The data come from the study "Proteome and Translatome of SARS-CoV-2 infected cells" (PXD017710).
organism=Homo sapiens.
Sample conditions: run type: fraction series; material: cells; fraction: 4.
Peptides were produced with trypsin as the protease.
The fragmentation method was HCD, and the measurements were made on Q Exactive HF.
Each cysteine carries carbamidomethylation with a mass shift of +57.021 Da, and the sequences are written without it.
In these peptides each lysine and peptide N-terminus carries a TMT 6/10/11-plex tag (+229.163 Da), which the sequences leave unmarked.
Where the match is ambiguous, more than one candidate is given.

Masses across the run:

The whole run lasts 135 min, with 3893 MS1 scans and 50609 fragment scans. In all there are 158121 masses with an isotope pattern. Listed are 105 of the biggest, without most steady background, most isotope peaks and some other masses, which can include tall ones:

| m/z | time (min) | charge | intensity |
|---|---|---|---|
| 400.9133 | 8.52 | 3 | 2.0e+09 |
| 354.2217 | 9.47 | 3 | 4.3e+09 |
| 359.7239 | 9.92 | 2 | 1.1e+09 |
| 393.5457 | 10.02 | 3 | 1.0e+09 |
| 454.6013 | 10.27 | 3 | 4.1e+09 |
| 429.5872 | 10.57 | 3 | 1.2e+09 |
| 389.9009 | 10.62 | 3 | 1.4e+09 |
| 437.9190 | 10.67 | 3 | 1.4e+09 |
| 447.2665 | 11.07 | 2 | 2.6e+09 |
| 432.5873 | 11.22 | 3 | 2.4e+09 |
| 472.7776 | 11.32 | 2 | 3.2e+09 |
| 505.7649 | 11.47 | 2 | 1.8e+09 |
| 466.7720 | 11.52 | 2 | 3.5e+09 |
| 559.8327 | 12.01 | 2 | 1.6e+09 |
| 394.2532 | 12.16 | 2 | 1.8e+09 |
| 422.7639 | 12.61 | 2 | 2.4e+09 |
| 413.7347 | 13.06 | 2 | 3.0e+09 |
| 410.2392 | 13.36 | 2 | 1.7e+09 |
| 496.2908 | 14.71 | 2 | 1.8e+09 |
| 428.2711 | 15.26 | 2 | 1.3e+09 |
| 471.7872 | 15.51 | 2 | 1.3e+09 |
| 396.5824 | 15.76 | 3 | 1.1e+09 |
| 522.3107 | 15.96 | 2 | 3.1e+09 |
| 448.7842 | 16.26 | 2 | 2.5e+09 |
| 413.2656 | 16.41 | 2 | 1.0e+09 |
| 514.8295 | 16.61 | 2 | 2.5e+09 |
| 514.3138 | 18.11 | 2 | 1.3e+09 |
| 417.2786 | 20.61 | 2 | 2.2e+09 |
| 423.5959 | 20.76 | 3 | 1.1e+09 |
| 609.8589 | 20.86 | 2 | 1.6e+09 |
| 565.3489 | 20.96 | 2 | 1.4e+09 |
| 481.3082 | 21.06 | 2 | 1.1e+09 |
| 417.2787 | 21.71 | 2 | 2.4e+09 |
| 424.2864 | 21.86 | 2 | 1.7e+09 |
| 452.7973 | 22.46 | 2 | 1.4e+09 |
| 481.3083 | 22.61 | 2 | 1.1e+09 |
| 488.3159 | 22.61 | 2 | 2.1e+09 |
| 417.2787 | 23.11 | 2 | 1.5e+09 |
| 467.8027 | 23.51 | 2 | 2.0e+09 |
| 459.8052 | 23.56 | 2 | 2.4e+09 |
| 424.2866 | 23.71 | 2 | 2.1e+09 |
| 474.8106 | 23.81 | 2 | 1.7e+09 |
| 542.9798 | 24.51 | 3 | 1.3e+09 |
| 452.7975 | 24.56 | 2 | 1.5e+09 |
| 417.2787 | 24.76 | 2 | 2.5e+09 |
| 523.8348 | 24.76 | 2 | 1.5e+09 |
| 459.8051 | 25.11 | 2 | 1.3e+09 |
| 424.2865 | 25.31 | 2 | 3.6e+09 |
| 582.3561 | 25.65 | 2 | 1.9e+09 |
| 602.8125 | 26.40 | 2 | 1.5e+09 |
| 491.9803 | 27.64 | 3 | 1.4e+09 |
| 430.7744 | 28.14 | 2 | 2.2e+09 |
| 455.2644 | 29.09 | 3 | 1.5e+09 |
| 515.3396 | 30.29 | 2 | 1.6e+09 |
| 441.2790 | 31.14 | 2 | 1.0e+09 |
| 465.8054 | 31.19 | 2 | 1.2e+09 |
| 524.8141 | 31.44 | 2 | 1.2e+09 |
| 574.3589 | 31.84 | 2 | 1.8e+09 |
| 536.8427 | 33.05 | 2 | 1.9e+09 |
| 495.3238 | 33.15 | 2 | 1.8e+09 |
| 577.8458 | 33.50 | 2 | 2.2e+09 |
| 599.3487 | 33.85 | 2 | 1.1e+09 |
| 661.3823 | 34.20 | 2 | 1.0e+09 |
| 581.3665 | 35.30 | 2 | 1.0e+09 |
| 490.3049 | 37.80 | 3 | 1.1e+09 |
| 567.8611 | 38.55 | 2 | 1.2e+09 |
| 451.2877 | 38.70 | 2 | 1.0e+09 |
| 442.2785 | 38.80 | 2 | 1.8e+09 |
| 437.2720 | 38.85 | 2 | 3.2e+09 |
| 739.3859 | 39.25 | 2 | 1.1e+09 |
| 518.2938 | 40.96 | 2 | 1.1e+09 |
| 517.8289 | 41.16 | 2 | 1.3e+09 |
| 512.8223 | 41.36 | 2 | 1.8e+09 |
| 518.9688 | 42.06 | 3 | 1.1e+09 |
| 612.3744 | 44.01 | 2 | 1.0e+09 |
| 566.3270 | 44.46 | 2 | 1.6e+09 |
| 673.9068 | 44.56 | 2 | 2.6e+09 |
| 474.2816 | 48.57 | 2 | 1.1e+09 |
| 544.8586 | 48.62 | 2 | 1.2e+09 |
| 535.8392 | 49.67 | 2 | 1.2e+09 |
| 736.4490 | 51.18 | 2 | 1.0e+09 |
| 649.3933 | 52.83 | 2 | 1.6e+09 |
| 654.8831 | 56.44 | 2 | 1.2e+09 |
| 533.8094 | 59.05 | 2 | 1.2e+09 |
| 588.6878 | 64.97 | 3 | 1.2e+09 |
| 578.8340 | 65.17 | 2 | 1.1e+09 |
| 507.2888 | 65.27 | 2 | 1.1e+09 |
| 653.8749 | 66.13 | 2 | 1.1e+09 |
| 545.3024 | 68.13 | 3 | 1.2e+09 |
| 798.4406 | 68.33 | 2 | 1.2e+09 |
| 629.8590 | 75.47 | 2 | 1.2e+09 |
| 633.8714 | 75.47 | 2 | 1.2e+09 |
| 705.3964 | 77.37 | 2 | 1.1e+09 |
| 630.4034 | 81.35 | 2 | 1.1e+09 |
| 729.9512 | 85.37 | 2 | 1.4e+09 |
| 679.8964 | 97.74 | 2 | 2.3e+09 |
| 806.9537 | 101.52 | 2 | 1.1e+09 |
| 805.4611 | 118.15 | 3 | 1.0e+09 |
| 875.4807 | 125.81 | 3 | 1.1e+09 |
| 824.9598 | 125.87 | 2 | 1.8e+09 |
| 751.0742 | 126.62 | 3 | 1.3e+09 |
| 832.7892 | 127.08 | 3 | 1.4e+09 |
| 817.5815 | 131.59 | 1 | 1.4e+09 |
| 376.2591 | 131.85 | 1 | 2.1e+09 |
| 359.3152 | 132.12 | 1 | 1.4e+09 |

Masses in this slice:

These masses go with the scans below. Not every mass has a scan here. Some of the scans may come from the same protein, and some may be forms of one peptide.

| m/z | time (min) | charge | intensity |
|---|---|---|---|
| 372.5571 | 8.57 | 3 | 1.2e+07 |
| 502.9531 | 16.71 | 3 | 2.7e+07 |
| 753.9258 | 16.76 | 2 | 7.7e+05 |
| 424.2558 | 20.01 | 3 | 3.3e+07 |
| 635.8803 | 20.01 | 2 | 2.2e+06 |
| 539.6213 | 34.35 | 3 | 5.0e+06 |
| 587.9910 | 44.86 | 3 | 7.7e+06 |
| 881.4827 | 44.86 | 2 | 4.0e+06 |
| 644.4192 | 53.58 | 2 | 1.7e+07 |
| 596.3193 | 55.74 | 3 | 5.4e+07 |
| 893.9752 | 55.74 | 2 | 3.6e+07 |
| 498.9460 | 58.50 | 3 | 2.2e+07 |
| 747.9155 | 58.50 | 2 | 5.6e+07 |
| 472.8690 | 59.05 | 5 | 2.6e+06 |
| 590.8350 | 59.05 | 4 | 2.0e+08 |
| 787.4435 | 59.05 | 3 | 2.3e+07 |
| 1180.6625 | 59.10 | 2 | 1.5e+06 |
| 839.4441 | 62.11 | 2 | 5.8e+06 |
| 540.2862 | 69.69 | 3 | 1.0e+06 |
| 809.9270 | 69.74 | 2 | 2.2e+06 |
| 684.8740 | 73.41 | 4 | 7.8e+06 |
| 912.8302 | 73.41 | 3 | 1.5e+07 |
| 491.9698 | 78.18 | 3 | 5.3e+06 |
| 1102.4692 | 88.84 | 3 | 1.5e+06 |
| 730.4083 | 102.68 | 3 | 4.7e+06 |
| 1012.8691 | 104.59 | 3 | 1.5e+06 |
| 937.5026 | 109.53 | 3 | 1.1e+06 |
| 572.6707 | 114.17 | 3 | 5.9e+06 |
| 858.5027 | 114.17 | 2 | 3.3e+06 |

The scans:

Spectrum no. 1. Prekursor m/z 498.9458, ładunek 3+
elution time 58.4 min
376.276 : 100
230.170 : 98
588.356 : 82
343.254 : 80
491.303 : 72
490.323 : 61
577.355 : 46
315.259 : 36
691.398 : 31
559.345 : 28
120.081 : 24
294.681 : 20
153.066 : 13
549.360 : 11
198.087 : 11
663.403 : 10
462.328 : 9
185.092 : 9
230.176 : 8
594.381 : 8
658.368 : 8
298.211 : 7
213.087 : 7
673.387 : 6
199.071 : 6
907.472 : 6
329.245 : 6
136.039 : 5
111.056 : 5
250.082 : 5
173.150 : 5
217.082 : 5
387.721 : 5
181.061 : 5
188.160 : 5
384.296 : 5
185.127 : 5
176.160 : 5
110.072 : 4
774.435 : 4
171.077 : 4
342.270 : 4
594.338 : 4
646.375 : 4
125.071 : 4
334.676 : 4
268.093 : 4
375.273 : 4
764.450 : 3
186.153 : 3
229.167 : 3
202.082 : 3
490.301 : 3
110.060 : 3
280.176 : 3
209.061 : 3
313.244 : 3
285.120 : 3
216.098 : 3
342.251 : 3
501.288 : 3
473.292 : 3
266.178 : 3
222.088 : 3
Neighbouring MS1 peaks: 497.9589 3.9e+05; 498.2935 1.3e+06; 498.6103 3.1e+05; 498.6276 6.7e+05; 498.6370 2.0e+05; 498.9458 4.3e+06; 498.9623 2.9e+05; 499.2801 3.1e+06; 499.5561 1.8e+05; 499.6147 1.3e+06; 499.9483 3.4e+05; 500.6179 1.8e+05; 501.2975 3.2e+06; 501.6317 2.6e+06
Match: IFSNTDPDK
Est. probability: 0.99
Protein: Endoribonuclease LACTB2 (LACTB2, Q53H82)
Ion assignments:
m/z 120.081: immonium F
m/z 185.092: internal-DP-CO
m/z 198.087: internal-NT-H2O
m/z 199.071: internal-TD-H2O
m/z 202.082: internal-SN
m/z 213.087: internal-DP
m/z 216.098: internal-NT
m/z 217.082: internal-TD
m/z 230.170: tag ion
m/z 294.681: y3^2+
m/z 315.259: a1
m/z 343.254: b1
m/z 376.276: y1
m/z 462.328: a2
m/z 473.292: y2-H2O
m/z 490.323: b2
m/z 491.303: y2
m/z 549.360: a3
m/z 559.345: b3-H2O
m/z 577.355: b3
m/z 588.356: y3
m/z 663.403: a4
m/z 673.387: b4-H2O
m/z 691.398: b4
m/z 774.435: b5-H2O
m/z 907.472: b6

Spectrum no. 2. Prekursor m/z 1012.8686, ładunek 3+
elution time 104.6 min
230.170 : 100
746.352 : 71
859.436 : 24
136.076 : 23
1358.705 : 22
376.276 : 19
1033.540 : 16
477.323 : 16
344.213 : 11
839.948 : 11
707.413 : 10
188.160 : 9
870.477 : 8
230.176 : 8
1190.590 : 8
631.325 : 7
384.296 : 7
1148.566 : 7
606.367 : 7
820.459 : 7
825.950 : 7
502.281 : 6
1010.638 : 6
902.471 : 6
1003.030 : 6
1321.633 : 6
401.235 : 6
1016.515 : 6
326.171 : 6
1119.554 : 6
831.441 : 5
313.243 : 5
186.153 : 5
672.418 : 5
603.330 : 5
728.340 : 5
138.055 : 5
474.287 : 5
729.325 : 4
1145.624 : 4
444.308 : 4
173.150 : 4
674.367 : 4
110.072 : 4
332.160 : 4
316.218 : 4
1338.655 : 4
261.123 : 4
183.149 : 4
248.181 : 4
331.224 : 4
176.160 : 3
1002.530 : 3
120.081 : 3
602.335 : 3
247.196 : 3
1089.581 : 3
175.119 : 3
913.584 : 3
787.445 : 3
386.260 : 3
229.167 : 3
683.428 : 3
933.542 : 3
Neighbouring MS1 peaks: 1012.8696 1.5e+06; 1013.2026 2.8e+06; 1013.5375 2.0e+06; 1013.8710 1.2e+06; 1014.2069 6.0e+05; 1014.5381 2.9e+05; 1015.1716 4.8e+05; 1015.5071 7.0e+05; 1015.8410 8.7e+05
Match: NGTEDLPYAMKPIDYYTETK
Est. probability: 0.99
Protein: Sterol-4-alpha-carboxylate 3-dehydrogenase, decarboxylating (NSDHL, Q15738)
Ion assignments:
m/z 136.076: immonium Y
m/z 230.170: tag ion
m/z 261.123: internal-PY
m/z 316.218: a1
m/z 326.171: internal-DLP
m/z 332.160: internal-PYA
m/z 344.213: b1
m/z 376.276: y1
m/z 401.235: b2
m/z 474.287: a3
m/z 477.323: y2
m/z 502.281: b3
m/z 603.330: a4
m/z 606.367: y3
m/z 631.325: b4
m/z 683.428: internal-KPID
m/z 707.413: y4
m/z 728.340: b5-H2O
m/z 729.325: b5-NH3
m/z 746.352: b5
m/z 820.459: internal-PYAMK
m/z 831.441: b11-NH3^2+
m/z 839.948: b11^2+
m/z 859.436: b6
m/z 870.477: y5
m/z 1002.530: b14^2+
m/z 1003.030: b14^2+ isotope
m/z 1016.515: y6-NH3
m/z 1033.540: y6
m/z 1089.581: y14^2+
m/z 1119.554: b8
m/z 1148.566: y7
m/z 1190.590: b9
m/z 1321.633: b10
m/z 1358.705: y9

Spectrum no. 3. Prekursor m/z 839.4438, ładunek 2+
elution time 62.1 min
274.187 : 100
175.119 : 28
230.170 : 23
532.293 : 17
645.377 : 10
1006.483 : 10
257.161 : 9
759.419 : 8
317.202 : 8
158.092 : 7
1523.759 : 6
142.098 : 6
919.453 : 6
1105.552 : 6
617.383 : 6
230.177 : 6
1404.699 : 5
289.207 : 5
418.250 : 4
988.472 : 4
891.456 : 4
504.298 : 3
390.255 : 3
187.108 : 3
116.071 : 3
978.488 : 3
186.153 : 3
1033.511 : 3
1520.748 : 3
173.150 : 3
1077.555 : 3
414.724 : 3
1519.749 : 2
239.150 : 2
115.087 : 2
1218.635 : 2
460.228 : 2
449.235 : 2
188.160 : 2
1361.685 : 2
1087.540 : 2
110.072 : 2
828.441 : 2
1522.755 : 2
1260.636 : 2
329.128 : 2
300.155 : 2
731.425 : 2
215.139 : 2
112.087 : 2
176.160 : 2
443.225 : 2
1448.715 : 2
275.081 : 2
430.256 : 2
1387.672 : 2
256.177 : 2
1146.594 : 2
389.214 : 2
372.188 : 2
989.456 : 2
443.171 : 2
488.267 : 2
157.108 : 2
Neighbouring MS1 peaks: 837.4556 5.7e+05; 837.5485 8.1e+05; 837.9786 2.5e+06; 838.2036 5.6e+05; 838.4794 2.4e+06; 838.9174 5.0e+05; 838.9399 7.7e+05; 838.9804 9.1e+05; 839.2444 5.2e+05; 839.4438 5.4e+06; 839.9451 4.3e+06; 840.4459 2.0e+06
Match: STNLNCSVIADVR
Est. probability: 0.99
Protein: Large ribosomal subunit protein mL53 (MRPL53, Q96EL3)
Ion assignments:
m/z 112.087: immonium R-NH3
m/z 157.108: y1-H2O
m/z 158.092: y1-NH3
m/z 175.119: y1
m/z 187.108: internal-SV
m/z 230.170: tag ion
m/z 256.177: y2-H2O
m/z 257.161: y2-NH3
m/z 274.187: y2
m/z 275.081: internal-NC
m/z 289.207: a1
m/z 300.155: internal-IAD
m/z 317.202: b1
m/z 372.188: y3-NH3
m/z 389.214: y3
m/z 390.255: a2
m/z 418.250: b2
m/z 443.225: y4-NH3
m/z 504.298: a3
m/z 532.293: b3
m/z 617.383: a4
m/z 645.377: b4
m/z 731.425: a5
m/z 759.419: b5
m/z 891.456: a6
m/z 919.453: b6
m/z 978.488: a7
m/z 988.472: b7-H2O
m/z 989.456: b7-NH3
m/z 1006.483: b7
m/z 1033.511: y9
m/z 1077.555: a8
m/z 1087.540: b8-H2O
m/z 1105.552: b8
m/z 1146.594: y10
m/z 1218.635: b9
m/z 1260.636: y11
m/z 1361.685: y12
m/z 1387.672: b11-NH3
m/z 1404.699: b11

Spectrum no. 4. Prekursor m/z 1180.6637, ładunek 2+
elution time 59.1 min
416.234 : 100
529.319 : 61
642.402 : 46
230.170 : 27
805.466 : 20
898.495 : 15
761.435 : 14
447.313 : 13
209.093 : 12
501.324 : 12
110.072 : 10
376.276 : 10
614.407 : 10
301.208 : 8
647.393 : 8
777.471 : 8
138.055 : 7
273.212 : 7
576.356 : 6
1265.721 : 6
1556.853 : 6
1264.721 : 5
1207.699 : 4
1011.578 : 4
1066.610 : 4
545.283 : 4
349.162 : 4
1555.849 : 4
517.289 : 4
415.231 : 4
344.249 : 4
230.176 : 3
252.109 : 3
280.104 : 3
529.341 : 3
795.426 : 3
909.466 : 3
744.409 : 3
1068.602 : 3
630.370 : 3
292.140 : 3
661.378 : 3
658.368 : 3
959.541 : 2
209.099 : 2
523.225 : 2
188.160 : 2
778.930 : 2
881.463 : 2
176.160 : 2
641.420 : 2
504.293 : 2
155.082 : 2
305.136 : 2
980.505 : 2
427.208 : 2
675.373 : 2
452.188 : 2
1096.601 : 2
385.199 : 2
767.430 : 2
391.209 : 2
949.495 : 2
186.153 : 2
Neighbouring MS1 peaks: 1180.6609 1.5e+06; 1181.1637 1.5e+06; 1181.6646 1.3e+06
Match: ADIIYPGHGPVIHNAEAK
Est. probability: 0.99
Protein: Endoribonuclease LACTB2 (LACTB2, Q53H82)
Ion assignments:
m/z 110.072: immonium H
m/z 155.082: internal-PG
m/z 230.170: tag ion
m/z 252.109: internal-HN
m/z 273.212: a1
m/z 292.140: internal-PGH
m/z 301.208: b1
m/z 349.162: internal-PGHG
m/z 376.276: y1
m/z 391.209: internal-HGPV
m/z 416.234: b2
m/z 447.313: y2
m/z 452.188: internal-HNAE
m/z 501.324: a3
m/z 529.319: b3
m/z 545.283: internal-PGHGPV
m/z 576.356: y3
m/z 614.407: a4
m/z 630.370: y4-NH3
m/z 642.402: b4
m/z 647.393: y4
m/z 675.373: b11^2+
m/z 744.409: y5-NH3
m/z 761.435: y5
m/z 777.471: a5
m/z 805.466: b5
m/z 881.463: y6-NH3
m/z 898.495: y6
m/z 959.541: b7
m/z 1011.578: y7
m/z 1068.602: a8
m/z 1096.601: b8
m/z 1207.699: y9
m/z 1264.721: y10
m/z 1265.721: y10 isotope
m/z 1555.849: y13
m/z 1556.853: y13 isotope

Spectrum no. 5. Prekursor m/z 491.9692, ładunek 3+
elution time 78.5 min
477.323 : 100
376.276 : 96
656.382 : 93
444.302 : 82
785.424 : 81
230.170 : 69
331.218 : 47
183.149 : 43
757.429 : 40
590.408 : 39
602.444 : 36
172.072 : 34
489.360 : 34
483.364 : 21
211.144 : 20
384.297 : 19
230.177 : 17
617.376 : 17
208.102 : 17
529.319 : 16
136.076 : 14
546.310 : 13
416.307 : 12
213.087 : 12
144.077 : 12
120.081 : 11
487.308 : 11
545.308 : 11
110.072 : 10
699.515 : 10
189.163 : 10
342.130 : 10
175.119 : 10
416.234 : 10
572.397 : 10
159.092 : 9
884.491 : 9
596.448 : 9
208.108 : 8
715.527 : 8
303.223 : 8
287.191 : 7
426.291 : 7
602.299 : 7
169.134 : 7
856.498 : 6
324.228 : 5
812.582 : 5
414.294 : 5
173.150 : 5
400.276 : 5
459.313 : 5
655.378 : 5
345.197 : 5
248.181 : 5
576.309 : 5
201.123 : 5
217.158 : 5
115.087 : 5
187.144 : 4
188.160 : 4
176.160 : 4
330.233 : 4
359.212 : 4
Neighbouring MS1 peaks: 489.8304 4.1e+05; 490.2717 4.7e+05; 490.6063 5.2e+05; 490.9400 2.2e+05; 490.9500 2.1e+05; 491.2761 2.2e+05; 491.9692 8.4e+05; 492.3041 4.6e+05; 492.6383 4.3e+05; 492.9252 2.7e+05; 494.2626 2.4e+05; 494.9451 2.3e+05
Match: TLPDEVLTK
Est. probability: 0.99
Protein: Apoptosis inhibitor 5 (API5, Q9BZZ5)
Ion assignments:
m/z 183.149: internal-LP-CO
m/z 211.144: internal-LP
m/z 213.087: internal-PD
m/z 230.170: tag ion
m/z 287.191: y3-NH3^2+
m/z 303.223: a1
m/z 331.218: b1
m/z 342.130: internal-PDE
m/z 376.276: y1
m/z 416.307: a2
m/z 426.291: b2-H2O
m/z 444.302: b2
m/z 459.313: y2-H2O
m/z 477.323: y2
m/z 572.397: y3-H2O
m/z 590.408: y3
m/z 656.382: b4
m/z 757.429: a5
m/z 785.424: b5
m/z 856.498: a6
m/z 884.491: b6

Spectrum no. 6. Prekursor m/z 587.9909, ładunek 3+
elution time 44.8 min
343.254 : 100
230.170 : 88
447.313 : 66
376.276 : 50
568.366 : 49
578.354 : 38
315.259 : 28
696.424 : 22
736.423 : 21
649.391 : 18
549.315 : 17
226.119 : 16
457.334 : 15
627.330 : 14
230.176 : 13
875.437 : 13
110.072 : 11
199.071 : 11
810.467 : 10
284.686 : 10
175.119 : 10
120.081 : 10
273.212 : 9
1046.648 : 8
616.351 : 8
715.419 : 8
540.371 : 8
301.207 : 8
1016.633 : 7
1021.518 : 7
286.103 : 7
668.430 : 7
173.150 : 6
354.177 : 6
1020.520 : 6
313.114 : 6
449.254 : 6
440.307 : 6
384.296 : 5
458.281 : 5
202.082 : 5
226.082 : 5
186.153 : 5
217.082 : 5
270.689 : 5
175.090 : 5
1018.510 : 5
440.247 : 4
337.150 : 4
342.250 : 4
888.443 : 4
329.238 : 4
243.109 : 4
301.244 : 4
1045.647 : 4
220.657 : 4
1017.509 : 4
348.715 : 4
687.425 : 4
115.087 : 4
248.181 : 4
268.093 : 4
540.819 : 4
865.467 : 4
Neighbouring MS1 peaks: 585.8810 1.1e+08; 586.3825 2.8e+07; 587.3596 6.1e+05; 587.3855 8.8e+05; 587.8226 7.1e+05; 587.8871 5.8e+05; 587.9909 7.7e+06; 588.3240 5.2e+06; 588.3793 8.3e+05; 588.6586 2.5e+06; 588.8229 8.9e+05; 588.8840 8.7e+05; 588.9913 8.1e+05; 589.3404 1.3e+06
Match: IPQQNSESAMAK
Est. probability: 0.99
Protein: Polyadenylate-binding protein-interacting protein 1 (PAIP1, Q9H074)
Ion assignments:
m/z 199.071: internal-SE-H2O
m/z 202.082: internal-NS
m/z 217.082: internal-SE
m/z 226.119: internal-PQ
m/z 230.170: tag ion
m/z 243.109: internal-QN
m/z 315.259: a1
m/z 343.254: b1
m/z 354.177: internal-PQQ
m/z 376.276: y1
m/z 440.307: b2
m/z 447.313: y2
m/z 540.371: a3
m/z 568.366: b3
m/z 578.354: y3
m/z 649.391: y4
m/z 668.430: a4
m/z 696.424: b4
m/z 736.423: y5
m/z 810.467: b5
m/z 865.467: y6

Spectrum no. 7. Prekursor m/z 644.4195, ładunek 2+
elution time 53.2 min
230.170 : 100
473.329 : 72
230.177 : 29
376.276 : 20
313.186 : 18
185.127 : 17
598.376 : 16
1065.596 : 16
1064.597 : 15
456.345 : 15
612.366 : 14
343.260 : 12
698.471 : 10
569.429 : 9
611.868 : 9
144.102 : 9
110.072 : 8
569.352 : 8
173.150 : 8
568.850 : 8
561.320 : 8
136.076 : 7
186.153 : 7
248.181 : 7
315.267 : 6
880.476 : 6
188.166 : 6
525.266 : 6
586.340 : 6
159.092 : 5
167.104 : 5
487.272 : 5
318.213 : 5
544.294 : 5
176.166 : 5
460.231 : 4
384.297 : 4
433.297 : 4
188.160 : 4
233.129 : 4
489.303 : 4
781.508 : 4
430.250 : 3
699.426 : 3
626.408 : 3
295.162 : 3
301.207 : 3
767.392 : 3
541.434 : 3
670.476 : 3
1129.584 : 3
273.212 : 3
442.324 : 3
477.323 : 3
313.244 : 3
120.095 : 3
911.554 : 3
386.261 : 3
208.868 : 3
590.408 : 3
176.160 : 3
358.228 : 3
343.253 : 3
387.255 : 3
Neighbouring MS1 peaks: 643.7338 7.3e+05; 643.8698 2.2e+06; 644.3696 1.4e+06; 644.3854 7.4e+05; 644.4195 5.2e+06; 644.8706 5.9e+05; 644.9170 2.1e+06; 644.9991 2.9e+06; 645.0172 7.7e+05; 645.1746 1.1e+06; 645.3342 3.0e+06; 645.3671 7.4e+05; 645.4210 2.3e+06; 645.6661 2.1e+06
Match: unidentified

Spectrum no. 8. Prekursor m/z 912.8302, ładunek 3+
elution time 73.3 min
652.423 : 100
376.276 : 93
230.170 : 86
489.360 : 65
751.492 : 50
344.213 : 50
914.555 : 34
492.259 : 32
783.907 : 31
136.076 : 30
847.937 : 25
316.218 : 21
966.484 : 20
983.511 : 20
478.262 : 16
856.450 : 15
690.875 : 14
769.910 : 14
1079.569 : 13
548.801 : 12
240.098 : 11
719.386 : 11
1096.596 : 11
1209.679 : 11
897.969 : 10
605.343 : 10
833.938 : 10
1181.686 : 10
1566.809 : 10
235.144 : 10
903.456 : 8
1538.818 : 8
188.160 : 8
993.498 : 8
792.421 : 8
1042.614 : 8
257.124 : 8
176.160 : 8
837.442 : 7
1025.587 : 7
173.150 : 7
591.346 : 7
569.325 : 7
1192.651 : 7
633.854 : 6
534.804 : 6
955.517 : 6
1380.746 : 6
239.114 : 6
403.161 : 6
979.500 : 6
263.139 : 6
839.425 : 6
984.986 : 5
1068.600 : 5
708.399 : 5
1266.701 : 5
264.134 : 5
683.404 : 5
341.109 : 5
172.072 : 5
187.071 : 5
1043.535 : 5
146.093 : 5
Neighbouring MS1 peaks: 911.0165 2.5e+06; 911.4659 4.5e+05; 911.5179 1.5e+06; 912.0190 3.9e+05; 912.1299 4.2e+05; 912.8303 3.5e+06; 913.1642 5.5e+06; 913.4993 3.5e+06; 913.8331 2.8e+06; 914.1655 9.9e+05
Match: NPQREEIIGNGEQQYVYLK
Est. probability: 0.99
Protein: Endoribonuclease LACTB2 (LACTB2, Q53H82)
Ion assignments:
m/z 136.076: immonium Y
m/z 172.072: internal-GN
m/z 187.071: internal-GE
m/z 230.170: tag ion
m/z 235.144: internal-YV-CO
m/z 257.124: internal-QQ
m/z 263.139: internal-YV
m/z 316.218: a1
m/z 344.213: b1
m/z 376.276: y1
m/z 489.360: y2
m/z 492.259: b6^2+
m/z 548.801: b7^2+
m/z 569.325: b3
m/z 605.343: b8^2+
m/z 633.854: b9^2+
m/z 652.423: y3
m/z 690.875: b10^2+
m/z 708.399: b4-NH3
m/z 719.386: b11^2+
m/z 751.492: y4
m/z 783.907: b12^2+
m/z 837.442: b5-NH3
m/z 839.425: b13-NH3^2+
m/z 847.937: b13^2+
m/z 903.456: b14-NH3^2+
m/z 914.555: y5
m/z 955.517: a6
m/z 966.484: b6-NH3
m/z 983.511: b6
m/z 984.986: b15-NH3^2+
m/z 993.498: b15^2+
m/z 1025.587: y6-NH3
m/z 1042.614: y6
m/z 1068.600: a7
m/z 1079.569: b7-NH3
m/z 1096.596: b7
m/z 1181.686: a8
m/z 1192.651: b8-NH3
m/z 1209.679: b8
m/z 1266.701: b9
m/z 1380.746: b10
m/z 1538.818: a12
m/z 1566.809: b12

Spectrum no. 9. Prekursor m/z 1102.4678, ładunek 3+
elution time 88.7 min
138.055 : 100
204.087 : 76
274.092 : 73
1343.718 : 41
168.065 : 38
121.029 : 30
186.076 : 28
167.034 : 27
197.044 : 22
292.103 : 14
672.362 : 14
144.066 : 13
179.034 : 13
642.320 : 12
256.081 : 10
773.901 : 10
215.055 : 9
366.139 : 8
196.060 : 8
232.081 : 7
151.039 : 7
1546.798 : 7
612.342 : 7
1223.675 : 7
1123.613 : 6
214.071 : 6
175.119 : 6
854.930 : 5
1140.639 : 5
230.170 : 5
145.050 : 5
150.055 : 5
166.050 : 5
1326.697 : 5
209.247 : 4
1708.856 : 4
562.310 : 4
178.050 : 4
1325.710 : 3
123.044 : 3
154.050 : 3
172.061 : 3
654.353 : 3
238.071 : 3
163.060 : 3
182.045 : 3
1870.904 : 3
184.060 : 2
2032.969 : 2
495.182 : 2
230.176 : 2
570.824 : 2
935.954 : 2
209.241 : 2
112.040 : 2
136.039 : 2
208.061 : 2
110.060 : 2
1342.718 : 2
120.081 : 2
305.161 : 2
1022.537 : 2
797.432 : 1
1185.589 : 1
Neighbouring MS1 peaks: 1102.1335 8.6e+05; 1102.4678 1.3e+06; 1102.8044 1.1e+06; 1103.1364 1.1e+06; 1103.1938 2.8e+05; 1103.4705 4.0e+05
Match: unidentified

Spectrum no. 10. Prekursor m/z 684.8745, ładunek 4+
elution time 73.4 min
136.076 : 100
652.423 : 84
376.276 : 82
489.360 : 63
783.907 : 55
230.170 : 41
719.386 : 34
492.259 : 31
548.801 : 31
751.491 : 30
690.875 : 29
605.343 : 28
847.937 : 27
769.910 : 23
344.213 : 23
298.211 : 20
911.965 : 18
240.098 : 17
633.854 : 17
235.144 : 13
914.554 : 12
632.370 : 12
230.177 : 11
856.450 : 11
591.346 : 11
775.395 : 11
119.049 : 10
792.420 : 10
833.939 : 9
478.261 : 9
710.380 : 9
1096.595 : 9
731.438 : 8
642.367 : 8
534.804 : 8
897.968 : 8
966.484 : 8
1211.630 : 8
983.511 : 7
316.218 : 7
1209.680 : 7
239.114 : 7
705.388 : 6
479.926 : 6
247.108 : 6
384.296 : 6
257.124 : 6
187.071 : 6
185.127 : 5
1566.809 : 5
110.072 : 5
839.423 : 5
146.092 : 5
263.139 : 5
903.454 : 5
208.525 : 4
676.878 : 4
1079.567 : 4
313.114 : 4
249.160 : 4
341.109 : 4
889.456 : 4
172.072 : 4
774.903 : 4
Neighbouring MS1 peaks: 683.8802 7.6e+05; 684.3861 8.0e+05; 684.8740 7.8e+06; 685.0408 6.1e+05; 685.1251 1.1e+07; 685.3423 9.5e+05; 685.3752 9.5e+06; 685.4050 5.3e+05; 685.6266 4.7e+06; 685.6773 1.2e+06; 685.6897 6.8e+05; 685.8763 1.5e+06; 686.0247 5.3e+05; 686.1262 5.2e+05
The same neutral mass as scan 8, at another charge and at about the same time. Shared peaks include scan 8's b12, b12^2+, b13^2+, y1, y2, y3, y4 and y5.
Match: NPQREEIIGNGEQQYVYLK
Est. probability: 0.99
Protein: Endoribonuclease LACTB2 (LACTB2, Q53H82)
Ion assignments:
m/z 136.076: immonium Y
m/z 172.072: internal-GN
m/z 187.071: internal-GE
m/z 230.170: tag ion
m/z 235.144: internal-YV-CO
m/z 257.124: internal-QQ
m/z 263.139: internal-YV
m/z 316.218: a1
m/z 344.213: b1
m/z 376.276: y1
m/z 489.360: y2
m/z 492.259: b6^2+
m/z 548.801: b7^2+
m/z 605.343: b8^2+
m/z 633.854: b9^2+
m/z 652.423: y3
m/z 690.875: b10^2+
m/z 710.380: b11-H2O^2+
m/z 719.386: b11^2+
m/z 751.491: y4
m/z 774.903: b12-H2O^2+
m/z 775.395: b12-NH3^2+
m/z 783.907: b12^2+
m/z 839.423: b13-NH3^2+
m/z 847.937: b13^2+
m/z 903.454: b14-NH3^2+
m/z 911.965: b14^2+
m/z 914.554: y5
m/z 966.484: b6-NH3
m/z 983.511: b6
m/z 1079.567: b7-NH3
m/z 1096.595: b7
m/z 1209.680: b8
m/z 1566.809: b12

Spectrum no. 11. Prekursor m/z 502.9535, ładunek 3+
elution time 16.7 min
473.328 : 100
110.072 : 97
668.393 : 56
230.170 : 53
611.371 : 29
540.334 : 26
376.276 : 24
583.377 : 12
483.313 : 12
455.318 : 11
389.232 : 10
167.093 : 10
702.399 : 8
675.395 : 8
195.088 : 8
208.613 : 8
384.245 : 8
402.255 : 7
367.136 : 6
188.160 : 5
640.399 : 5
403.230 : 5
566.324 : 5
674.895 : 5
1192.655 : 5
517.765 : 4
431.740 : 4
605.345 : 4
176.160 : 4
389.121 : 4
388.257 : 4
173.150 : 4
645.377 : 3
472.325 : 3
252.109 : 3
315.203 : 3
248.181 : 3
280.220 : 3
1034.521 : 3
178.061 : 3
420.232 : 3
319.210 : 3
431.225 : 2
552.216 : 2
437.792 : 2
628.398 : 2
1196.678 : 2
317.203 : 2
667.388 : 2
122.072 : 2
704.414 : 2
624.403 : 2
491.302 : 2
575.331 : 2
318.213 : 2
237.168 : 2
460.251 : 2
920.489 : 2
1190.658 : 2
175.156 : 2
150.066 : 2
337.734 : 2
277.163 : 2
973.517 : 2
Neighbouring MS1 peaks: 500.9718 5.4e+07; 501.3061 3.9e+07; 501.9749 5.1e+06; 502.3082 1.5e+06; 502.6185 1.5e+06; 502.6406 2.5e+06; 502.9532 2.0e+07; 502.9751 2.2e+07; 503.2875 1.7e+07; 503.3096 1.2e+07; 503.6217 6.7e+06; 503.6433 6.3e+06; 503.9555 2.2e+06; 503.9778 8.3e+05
Match: PGVGAGHGGDPK
Est. probability: 0.99
Protein: Immortalization up-regulated protein (IMUP, Q9GZP8)
Ion assignments:
m/z 110.072: immonium H
m/z 167.093: internal-GH-CO
m/z 195.088: internal-GH
m/z 230.170: tag ion
m/z 237.168: y2^2+
m/z 252.109: internal-GHG
m/z 367.136: internal-HGGD
m/z 376.276: y1
m/z 384.245: b2
m/z 403.230: b7^2+
m/z 420.232: y6^2+
m/z 431.740: b8^2+
m/z 455.318: a3
m/z 460.251: b9^2+
m/z 473.328: y2
m/z 483.313: b3
m/z 517.765: b10^2+
m/z 540.334: b4
m/z 583.377: a5
m/z 611.371: b5
m/z 640.399: a6
m/z 645.377: y4
m/z 668.393: b6
m/z 702.399: y5
m/z 1034.521: b10

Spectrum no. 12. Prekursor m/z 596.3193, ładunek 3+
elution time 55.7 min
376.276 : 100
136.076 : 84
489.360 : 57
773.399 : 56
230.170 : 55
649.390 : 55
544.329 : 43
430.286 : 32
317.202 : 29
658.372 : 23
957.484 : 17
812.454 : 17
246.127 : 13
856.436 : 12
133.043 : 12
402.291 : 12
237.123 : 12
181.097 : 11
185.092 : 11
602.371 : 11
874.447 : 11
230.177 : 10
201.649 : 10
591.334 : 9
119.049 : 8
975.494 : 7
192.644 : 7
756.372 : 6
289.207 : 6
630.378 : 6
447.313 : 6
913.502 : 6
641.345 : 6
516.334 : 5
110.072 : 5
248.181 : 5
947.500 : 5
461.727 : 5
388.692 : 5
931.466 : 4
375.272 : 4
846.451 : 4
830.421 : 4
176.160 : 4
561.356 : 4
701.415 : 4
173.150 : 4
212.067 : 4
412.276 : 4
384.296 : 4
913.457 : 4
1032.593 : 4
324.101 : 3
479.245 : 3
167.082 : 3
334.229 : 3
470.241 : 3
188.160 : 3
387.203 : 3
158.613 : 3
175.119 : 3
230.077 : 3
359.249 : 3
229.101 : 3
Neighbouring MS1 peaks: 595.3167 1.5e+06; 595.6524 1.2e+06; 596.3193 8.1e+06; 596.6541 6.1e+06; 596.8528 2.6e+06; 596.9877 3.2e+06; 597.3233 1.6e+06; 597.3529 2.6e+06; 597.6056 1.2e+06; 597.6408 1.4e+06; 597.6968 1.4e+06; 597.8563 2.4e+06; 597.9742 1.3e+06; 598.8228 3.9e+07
Match: SINNDTTYCIK
Est. probability: 0.99
Protein: Endoribonuclease LACTB2 (LACTB2, Q53H82)
Ion assignments:
m/z 133.043: immonium C(cam)
m/z 136.076: immonium Y
m/z 230.077: internal-ND
m/z 230.170: tag ion
m/z 289.207: a1
m/z 317.202: b1
m/z 324.101: internal-YC
m/z 359.249: y1-NH3
m/z 376.276: y1
m/z 402.291: a2
m/z 412.276: b2-H2O
m/z 430.286: b2
m/z 489.360: y2
m/z 516.334: a3
m/z 544.329: b3
m/z 630.378: a4
m/z 641.345: b4-NH3
m/z 649.390: y3
m/z 658.372: b4
m/z 756.372: b5-NH3
m/z 773.399: b5
m/z 812.454: y4
m/z 846.451: a6
m/z 856.436: b6-H2O
m/z 874.447: b6
m/z 913.502: y5
m/z 947.500: a7
m/z 957.484: b7-H2O
m/z 975.494: b7

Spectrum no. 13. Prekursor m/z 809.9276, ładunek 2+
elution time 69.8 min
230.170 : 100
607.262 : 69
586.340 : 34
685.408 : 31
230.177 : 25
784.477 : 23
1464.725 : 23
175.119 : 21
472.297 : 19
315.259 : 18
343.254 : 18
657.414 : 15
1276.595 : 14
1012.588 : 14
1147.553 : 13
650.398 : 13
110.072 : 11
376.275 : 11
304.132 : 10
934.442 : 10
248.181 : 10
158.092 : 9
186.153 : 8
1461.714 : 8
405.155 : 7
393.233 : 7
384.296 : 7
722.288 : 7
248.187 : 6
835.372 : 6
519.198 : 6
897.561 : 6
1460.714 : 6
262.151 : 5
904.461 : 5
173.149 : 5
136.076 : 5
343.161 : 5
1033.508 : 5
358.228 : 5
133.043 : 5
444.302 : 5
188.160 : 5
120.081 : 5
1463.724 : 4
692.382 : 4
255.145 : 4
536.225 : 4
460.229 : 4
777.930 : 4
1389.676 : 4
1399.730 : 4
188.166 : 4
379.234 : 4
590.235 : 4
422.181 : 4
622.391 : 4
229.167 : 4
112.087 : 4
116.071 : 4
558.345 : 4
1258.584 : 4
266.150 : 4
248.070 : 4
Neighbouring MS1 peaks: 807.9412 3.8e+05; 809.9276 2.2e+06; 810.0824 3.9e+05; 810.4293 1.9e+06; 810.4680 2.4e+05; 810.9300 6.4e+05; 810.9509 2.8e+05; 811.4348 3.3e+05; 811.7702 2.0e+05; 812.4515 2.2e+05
Match: IENVVLDANCSR
Est. probability: 0.99
Protein: Polyadenylate-binding protein-interacting protein 1 (PAIP1, Q9H074)
Ion assignments:
m/z 112.087: immonium R-NH3
m/z 133.043: immonium C(cam)
m/z 158.092: y1-NH3
m/z 175.119: y1
m/z 230.170: tag ion
m/z 248.070: internal-CS
m/z 262.151: y2
m/z 315.259: a1
m/z 343.161: internal-ENV
m/z 343.254: b1
m/z 405.155: y3-NH3
m/z 422.181: y3
m/z 444.302: a2
m/z 472.297: b2
m/z 519.198: y4-NH3
m/z 536.225: y4
m/z 558.345: a3
m/z 586.340: b3
m/z 590.235: y5-NH3
m/z 607.262: y5
m/z 657.414: a4
m/z 685.408: b4
m/z 722.288: y6
m/z 784.477: b5
m/z 835.372: y7
m/z 897.561: b6
m/z 934.442: y8
m/z 1012.588: b7
m/z 1033.508: y9
m/z 1147.553: y10
m/z 1258.584: y11-H2O
m/z 1276.595: y11

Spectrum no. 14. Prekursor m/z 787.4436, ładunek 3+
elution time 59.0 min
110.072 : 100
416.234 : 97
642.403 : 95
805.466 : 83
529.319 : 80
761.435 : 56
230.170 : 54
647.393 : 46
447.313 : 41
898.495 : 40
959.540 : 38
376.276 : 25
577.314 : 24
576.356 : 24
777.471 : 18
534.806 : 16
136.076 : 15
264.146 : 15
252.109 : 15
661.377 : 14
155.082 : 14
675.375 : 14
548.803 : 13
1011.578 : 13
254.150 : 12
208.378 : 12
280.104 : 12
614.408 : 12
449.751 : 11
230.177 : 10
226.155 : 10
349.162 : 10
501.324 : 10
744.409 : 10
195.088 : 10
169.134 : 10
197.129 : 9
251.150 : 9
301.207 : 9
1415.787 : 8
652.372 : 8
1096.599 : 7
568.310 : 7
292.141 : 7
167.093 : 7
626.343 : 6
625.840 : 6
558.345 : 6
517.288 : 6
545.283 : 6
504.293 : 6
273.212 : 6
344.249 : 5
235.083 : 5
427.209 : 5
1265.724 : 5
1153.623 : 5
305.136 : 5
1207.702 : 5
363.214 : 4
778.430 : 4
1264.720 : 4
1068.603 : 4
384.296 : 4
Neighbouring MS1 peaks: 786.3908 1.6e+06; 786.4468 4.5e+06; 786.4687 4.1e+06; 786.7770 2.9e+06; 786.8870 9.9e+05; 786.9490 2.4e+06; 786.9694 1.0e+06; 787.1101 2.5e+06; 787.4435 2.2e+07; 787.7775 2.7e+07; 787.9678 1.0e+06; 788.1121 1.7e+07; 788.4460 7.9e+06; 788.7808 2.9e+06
Same neutral mass as scan 4, at another charge and at about the same time. The peaks in common include scan 4's y2, y3, y4, y5, y6, y7, y9 and y10.
Match: ADIIYPGHGPVIHNAEAK
Est. probability: 0.99
Protein: Endoribonuclease LACTB2 (LACTB2, Q53H82)
Ion assignments:
m/z 110.072: immonium H
m/z 136.076: immonium Y
m/z 155.082: internal-PG
m/z 167.093: internal-GH-CO
m/z 169.134: internal-PV-CO
m/z 195.088: internal-GH
m/z 197.129: internal-PV
m/z 230.170: tag ion
m/z 251.150: internal-IH
m/z 252.109: internal-HN
m/z 254.150: internal-GPV
m/z 273.212: a1
m/z 292.141: internal-PGH
m/z 301.207: b1
m/z 349.162: internal-PGHG
m/z 376.276: y1
m/z 416.234: b2
m/z 447.313: y2
m/z 449.751: y6^2+
m/z 501.324: a3
m/z 529.319: b3
m/z 545.283: internal-PGHGPV
m/z 548.803: b8^2+
m/z 558.345: y3-H2O
m/z 568.310: b9-H2O^2+
m/z 576.356: y3
m/z 577.314: b9^2+
m/z 614.408: a4
m/z 625.840: b10^2+
m/z 626.343: b10^2+ isotope
m/z 642.403: b4
m/z 647.393: y4
m/z 675.375: b11^2+
m/z 744.409: y5-NH3
m/z 761.435: y5
m/z 777.471: a5
m/z 778.430: y13^2+
m/z 805.466: b5
m/z 898.495: y6
m/z 959.540: b7
m/z 1011.578: y7
m/z 1068.603: a8
m/z 1096.599: b8
m/z 1153.623: b9
m/z 1207.702: y9
m/z 1264.720: y10
m/z 1265.724: y10 isotope

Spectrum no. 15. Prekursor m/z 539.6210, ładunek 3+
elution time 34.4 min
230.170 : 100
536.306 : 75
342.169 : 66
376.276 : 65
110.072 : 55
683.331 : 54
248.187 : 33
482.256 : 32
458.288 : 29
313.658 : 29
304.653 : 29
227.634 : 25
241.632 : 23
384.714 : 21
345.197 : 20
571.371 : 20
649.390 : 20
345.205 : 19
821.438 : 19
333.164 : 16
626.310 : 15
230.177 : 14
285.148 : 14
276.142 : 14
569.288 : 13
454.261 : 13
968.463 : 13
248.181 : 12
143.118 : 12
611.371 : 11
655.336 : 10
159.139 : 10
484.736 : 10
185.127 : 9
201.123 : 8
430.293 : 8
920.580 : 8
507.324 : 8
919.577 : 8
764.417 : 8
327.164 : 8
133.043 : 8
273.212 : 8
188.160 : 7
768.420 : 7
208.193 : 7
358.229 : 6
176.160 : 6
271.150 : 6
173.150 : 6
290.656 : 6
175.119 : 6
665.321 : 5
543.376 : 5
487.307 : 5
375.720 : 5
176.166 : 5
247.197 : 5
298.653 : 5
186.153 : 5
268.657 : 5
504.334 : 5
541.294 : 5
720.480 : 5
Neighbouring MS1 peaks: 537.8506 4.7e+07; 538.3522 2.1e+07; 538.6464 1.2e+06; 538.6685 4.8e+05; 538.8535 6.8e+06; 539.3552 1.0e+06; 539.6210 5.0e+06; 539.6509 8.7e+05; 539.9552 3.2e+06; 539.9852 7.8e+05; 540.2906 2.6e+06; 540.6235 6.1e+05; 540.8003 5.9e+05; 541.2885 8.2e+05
Match: DHSGGIGDICK
Est. probability: 0.99
Protein: Endoribonuclease LACTB2 (LACTB2, Q53H82)
Ion assignments:
m/z 110.072: immonium H
m/z 133.043: immonium C(cam)
m/z 230.170: tag ion
m/z 241.632: b2^2+
m/z 268.657: y2^2+
m/z 276.142: b3-H2O^2+
m/z 285.148: b3^2+
m/z 304.653: b4-H2O^2+
m/z 313.658: b4^2+
m/z 333.164: b5-H2O^2+
m/z 342.169: b5^2+
m/z 345.197: b1
m/z 376.276: y1
m/z 454.261: a2
m/z 482.256: b2
m/z 484.736: b8^2+
m/z 536.306: y2
m/z 541.294: a3
m/z 569.288: b3
m/z 626.310: b4
m/z 649.390: y3
m/z 655.336: a5
m/z 665.321: b5-H2O
m/z 683.331: b5
m/z 764.417: y4
m/z 821.438: y5
m/z 968.463: b8

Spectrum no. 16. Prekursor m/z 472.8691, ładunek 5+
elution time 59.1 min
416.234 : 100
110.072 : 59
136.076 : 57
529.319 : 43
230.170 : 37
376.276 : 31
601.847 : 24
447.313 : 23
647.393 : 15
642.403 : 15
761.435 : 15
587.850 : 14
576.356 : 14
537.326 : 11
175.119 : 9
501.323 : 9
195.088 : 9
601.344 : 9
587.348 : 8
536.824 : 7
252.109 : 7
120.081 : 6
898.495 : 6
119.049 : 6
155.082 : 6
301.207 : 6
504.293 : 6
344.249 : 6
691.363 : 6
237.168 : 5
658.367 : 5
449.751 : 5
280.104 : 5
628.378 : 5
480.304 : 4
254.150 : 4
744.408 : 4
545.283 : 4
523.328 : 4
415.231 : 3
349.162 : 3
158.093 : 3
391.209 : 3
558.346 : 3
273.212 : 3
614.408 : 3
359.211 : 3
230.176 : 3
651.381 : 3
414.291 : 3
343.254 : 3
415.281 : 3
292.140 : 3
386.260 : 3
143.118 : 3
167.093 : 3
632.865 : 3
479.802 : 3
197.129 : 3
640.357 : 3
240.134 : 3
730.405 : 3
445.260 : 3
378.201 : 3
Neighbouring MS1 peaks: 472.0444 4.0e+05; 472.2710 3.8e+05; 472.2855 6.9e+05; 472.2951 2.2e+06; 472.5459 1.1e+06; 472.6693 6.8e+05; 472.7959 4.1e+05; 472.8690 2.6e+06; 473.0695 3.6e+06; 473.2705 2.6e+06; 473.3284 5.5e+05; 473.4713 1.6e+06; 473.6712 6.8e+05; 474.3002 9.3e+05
The same neutral mass as scan 14, in a different charge state and at about the same time. Recurring here: scan 14's b4, y1, y2, y3, y4, y5, y6 and y6^2+.
Match: ADIIYPGHGPVIHNAEAK
Est. probability: 0.99
Protein: Endoribonuclease LACTB2 (LACTB2, Q53H82)
Ion assignments:
m/z 110.072: immonium H
m/z 136.076: immonium Y
m/z 155.082: internal-PG
m/z 167.093: internal-GH-CO
m/z 195.088: internal-GH
m/z 197.129: internal-PV
m/z 230.170: tag ion
m/z 252.109: internal-HN
m/z 254.150: internal-GPV
m/z 273.212: a1
m/z 292.140: internal-PGH
m/z 301.207: b1
m/z 349.162: internal-PGHG
m/z 376.276: y1
m/z 391.209: internal-HGPV
m/z 416.234: b2
m/z 447.313: y2
m/z 449.751: y6^2+
m/z 501.323: a3
m/z 529.319: b3
m/z 545.283: internal-PGHGPV
m/z 558.346: y3-H2O
m/z 576.356: y3
m/z 614.408: a4
m/z 632.865: y10^2+
m/z 642.403: b4
m/z 647.393: y4
m/z 744.408: y5-NH3
m/z 761.435: y5
m/z 898.495: y6

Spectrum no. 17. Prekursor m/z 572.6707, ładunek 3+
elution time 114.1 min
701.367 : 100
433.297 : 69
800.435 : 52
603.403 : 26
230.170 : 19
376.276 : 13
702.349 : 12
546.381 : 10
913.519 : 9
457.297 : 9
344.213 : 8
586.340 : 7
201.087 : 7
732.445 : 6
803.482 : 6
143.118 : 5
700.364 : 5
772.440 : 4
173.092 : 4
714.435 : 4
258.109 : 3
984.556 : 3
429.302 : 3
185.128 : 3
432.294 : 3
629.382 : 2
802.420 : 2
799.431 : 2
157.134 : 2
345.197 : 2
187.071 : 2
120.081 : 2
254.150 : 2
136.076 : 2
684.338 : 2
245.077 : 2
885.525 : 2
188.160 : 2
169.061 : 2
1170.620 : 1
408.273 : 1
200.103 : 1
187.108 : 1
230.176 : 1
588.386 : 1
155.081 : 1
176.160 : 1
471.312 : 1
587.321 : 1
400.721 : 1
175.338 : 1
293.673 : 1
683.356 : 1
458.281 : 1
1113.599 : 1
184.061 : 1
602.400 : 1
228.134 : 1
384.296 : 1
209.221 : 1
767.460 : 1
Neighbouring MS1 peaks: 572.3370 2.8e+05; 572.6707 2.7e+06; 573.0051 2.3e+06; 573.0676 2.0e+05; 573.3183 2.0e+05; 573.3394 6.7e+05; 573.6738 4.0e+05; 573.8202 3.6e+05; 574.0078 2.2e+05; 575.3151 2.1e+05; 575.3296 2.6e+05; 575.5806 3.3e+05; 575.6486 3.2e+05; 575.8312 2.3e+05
Match: NIEDVIAQ[+0.9840]GIGK
Est. probability: 0.99
Protein: Large ribosomal subunit protein P2 (RPLP2, P05387)
Ion assignments:
m/z 157.134: internal-IA-CO
m/z 173.092: internal-AQ[+0.9840]-CO
m/z 185.128: internal-IA
m/z 187.071: internal-Q[+0.9840]G
m/z 201.087: internal-AQ[+0.9840]
m/z 228.134: internal-GIG
m/z 230.170: tag ion
m/z 245.077: internal-ED
m/z 258.109: internal-AQ[+0.9840]G
m/z 344.213: b1
m/z 376.276: y1
m/z 429.302: a2
m/z 433.297: y2
m/z 457.297: b2
m/z 546.381: y3
m/z 586.340: b3
m/z 603.403: y4
m/z 683.356: b4-H2O
m/z 684.338: b4-NH3
m/z 701.367: b4
m/z 732.445: y5
m/z 772.440: a5
m/z 800.435: b5
m/z 803.482: y6
m/z 885.525: a6
m/z 913.519: b6
m/z 984.556: b7
m/z 1113.599: b8
m/z 1170.620: b9

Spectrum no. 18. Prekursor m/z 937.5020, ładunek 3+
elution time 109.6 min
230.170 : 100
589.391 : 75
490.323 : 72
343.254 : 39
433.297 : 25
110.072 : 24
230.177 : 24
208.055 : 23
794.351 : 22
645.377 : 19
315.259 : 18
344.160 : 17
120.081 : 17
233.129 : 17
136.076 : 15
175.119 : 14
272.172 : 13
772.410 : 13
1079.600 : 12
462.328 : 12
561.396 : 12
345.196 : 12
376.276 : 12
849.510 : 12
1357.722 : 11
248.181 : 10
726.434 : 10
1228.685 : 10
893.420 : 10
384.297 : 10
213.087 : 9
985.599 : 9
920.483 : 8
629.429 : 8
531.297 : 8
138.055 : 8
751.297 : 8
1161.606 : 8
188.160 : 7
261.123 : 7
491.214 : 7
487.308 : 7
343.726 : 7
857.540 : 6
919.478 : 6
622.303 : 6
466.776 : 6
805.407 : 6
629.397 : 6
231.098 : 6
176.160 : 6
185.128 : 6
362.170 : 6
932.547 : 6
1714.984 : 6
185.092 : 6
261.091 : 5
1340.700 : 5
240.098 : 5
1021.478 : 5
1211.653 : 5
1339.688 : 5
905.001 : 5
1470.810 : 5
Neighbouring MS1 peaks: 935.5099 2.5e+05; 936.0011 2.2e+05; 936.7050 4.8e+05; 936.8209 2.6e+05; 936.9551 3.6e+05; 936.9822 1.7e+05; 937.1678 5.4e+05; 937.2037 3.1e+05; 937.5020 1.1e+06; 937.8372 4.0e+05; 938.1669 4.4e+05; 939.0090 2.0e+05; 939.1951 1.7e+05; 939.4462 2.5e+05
Match: LFVPYTEMEIENEQVEKPR isolated at M+1
Est. probability: 0.99
Protein: Rab proteins geranylgeranyltransferase component A 1 (CHM, P24386)
Ion assignments:
m/z 120.081: immonium F
m/z 136.076: immonium Y
m/z 175.119: y1
m/z 213.087: internal-TE-H2O
m/z 230.170: tag ion
m/z 231.098: internal-TE
m/z 233.129: internal-PY-CO
m/z 261.091: internal-EM
m/z 261.123: internal-PY
m/z 272.172: y2
m/z 315.259: a1
m/z 343.254: b1
m/z 344.160: internal-PYT-H2O
m/z 362.170: internal-PYT
m/z 462.328: a2
m/z 487.308: internal-EK
m/z 490.323: b2
m/z 491.214: internal-PYTE
m/z 561.396: a3
m/z 589.391: b3
m/z 629.429: y3
m/z 751.297: internal-PYTEME
m/z 849.510: b5
m/z 857.540: y5
m/z 932.547: b6-H2O
m/z 985.599: y6
m/z 1079.600: b7
m/z 1211.653: y8-NH3
m/z 1228.685: y8
m/z 1339.688: b9
m/z 1340.700: y9-NH3
m/z 1357.722: y9
m/z 1470.810: y10

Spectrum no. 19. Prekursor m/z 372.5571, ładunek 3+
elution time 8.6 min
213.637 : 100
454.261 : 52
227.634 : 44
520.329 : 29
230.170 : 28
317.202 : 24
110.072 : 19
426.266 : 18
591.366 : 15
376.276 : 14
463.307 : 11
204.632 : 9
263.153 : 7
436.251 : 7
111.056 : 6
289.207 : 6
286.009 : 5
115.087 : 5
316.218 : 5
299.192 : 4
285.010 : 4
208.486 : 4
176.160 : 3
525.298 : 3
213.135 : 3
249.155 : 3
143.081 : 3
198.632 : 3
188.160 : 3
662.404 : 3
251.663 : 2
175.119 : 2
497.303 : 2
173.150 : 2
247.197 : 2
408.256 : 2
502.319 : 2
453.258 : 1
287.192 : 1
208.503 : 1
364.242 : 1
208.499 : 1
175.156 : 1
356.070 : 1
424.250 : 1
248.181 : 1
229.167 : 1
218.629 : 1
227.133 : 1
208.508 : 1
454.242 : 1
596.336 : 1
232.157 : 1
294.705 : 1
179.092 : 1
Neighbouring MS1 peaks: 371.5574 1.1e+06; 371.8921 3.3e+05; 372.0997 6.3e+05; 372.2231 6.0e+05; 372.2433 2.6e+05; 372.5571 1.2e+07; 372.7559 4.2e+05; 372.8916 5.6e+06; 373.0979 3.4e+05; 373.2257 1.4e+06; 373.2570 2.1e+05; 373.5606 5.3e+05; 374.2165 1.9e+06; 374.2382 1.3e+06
Match: SHAAGSK
Est. probability: 0.99
Protein: Immortalization up-regulated protein (IMUP, Q9GZP8)
Ion assignments:
m/z 110.072: immonium H
m/z 115.087: internal-AA-CO
m/z 143.081: internal-AA
m/z 218.629: b2-H2O^2+
m/z 227.634: b2^2+
m/z 230.170: tag ion
m/z 232.157: y2^2+
m/z 251.663: y3-H2O^2+
m/z 263.153: b3^2+
m/z 289.207: a1
m/z 317.202: b1
m/z 376.276: y1
m/z 426.266: a2
m/z 436.251: b2-H2O
m/z 454.261: b2
m/z 463.307: y2
m/z 497.303: a3
m/z 502.319: y3-H2O
m/z 520.329: y3
m/z 525.298: b3
m/z 591.366: y4
m/z 596.336: b4
m/z 662.404: y5

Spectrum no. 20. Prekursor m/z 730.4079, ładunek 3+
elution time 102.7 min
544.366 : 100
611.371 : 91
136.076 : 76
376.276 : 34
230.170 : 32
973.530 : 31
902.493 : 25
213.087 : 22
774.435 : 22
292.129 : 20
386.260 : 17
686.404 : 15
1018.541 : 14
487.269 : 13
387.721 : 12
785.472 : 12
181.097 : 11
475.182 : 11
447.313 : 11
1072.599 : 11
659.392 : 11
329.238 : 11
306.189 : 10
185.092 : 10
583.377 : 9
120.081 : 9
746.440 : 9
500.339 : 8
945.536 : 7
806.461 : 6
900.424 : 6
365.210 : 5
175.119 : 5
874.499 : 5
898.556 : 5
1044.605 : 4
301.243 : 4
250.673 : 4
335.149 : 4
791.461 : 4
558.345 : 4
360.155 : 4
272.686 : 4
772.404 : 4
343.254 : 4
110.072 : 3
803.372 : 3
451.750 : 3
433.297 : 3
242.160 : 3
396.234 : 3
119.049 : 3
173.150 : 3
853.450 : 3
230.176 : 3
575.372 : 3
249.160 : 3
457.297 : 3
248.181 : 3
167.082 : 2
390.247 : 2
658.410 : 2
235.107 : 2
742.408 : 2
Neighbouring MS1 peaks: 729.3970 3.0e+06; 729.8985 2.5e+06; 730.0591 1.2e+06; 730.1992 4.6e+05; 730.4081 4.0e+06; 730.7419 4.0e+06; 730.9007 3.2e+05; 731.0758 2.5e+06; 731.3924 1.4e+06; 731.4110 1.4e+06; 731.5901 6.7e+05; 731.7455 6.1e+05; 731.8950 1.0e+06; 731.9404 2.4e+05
Match: VGPQYQAVVPDFDPAK
Est. probability: 0.99
Protein: REST corepressor 1 (RCOR1, Q9UKL0)
Ion assignments:
m/z 120.081: immonium F
m/z 136.076: immonium Y
m/z 185.092: internal-PD-CO
m/z 213.087: internal-PD
m/z 230.170: tag ion
m/z 272.686: y3^2+
m/z 292.129: internal-QY
m/z 301.243: a1
m/z 329.238: b1
m/z 360.155: internal-PDF
m/z 376.276: y1
m/z 386.260: b2
m/z 447.313: y2
m/z 475.182: internal-PDFD
m/z 544.366: y3
m/z 583.377: a4
m/z 611.371: b4
m/z 659.392: y4
m/z 746.440: a5
m/z 774.435: b5
m/z 806.461: y5
m/z 874.499: a6
m/z 902.493: b6
m/z 945.536: a7
m/z 973.530: b7
m/z 1018.541: y7
m/z 1044.605: a8
m/z 1072.599: b8
Probably co-isolated: ITNQVIYLNPPIEECR/3 at m/z 730.06, with y1 175.119, y2 335.149, b3 558.345, b4 686.404, b5 785.472, y6 803.372, b6 898.556, y7 900.424

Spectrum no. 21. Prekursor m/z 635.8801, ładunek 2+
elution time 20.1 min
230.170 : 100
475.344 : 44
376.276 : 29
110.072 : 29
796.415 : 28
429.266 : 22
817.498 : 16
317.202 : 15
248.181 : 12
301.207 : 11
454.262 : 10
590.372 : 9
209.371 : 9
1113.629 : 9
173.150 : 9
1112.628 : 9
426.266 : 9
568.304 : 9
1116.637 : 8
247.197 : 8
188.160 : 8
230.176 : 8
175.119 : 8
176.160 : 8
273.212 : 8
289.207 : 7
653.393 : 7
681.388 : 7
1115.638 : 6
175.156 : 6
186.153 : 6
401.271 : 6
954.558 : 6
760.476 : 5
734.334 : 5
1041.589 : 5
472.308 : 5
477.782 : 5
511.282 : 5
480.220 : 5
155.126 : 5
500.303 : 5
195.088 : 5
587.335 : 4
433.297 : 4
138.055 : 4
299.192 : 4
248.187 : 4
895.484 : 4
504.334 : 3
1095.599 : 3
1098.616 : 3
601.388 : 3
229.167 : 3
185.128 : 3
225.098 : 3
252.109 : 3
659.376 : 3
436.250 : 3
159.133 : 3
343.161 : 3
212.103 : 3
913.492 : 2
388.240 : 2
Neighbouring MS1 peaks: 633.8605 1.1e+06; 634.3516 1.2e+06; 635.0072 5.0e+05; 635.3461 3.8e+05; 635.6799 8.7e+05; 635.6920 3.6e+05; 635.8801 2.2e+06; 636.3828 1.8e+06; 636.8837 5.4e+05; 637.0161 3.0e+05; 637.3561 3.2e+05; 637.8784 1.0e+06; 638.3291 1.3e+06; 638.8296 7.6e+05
Match: SHGGIDVK
Est. probability: 0.99
Protein: Putative phospholipase B-like 2 (PLBD2, Q8NHP8)
Ion assignments:
m/z 110.072: immonium H
m/z 230.170: tag ion
m/z 252.109: internal-HGG
m/z 289.207: a1
m/z 317.202: b1
m/z 343.161: internal-GGID
m/z 376.276: y1
m/z 426.266: a2
m/z 436.250: b2-H2O
m/z 454.262: b2
m/z 475.344: y2
m/z 477.782: y7^2+
m/z 511.282: b3
m/z 568.304: b4
m/z 590.372: y3
m/z 653.393: a5
m/z 681.388: b5
m/z 760.476: y5
m/z 796.415: b6
m/z 817.498: y6
m/z 895.484: b7
m/z 954.558: y7

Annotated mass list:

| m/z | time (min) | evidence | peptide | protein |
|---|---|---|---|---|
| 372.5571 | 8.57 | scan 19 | SHAAGSK | IMUP |
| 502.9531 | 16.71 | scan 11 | PGVGAGHGGDPK | IMUP |
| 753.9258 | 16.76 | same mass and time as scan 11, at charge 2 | PGVGAGHGGDPK | IMUP |
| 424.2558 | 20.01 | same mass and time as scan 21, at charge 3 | SHGGIDVK | PLBD2 |
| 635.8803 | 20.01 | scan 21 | SHGGIDVK | PLBD2 |
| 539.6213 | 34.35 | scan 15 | DHSGGIGDICK | LACTB2 |
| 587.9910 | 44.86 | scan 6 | IPQQNSESAMAK | PAIP1 |
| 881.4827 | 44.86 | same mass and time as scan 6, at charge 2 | IPQQNSESAMAK | PAIP1 |
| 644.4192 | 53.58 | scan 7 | not assigned | - |
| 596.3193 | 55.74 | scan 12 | SINNDTTYCIK | LACTB2 |
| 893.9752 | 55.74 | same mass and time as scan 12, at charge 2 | SINNDTTYCIK | LACTB2 |
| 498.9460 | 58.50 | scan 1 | IFSNTDPDK | LACTB2 |
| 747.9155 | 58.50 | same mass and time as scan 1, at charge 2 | IFSNTDPDK | LACTB2 |
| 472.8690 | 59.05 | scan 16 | ADIIYPGHGPVIHNAEAK | LACTB2 |
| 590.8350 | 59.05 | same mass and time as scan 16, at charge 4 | ADIIYPGHGPVIHNAEAK | LACTB2 |
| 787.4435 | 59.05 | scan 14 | ADIIYPGHGPVIHNAEAK | LACTB2 |
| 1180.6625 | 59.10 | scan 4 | ADIIYPGHGPVIHNAEAK | LACTB2 |
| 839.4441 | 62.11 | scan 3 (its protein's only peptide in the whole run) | STNLNCSVIADVR | MRPL53 (rests on one peptide) |
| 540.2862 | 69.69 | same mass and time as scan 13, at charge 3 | IENVVLDANCSR | PAIP1 |
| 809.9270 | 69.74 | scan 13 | IENVVLDANCSR | PAIP1 |
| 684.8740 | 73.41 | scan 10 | NPQREEIIGNGEQQYVYLK | LACTB2 |
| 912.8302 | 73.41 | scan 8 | NPQREEIIGNGEQQYVYLK | LACTB2 |
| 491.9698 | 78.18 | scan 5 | TLPDEVLTK | API5 |
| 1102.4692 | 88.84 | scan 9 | not assigned | - |
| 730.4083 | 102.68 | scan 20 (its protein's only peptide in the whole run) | VGPQYQAVVPDFDPAK | RCOR1 (rests on one peptide) |
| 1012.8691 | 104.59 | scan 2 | NGTEDLPYAMKPIDYYTETK | NSDHL |
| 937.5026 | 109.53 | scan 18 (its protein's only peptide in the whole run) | LFVPYTEMEIENEQVEKPR isolated at M+1 | CHM (rests on one peptide) |
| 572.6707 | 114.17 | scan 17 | NIEDVIAQ[+0.9840]GIGK | RPLP2 |
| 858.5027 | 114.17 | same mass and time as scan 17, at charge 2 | NIEDVIAQ[+0.9840]GIGK | RPLP2 |

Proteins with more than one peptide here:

- Scans 1, 4, 8, 10, 12, 14, 15 and 16: 5 peptides of Endoribonuclease LACTB2 (LACTB2, Q53H82). These scans cover residues 81-102, 107-125, 192-209 and 274-282 of its 288 residues.
- Scans 6 and 13: 2 peptides of Polyadenylate-binding protein-interacting protein 1 (PAIP1, Q9H074). These scans cover residues 104-115 and 349-360 of its 479 residues.
- Scans 11 and 19: 2 peptides of Immortalization up-regulated protein (IMUP, Q9GZP8). These scans cover residues 16-27 and 68-74 of its 106 residues.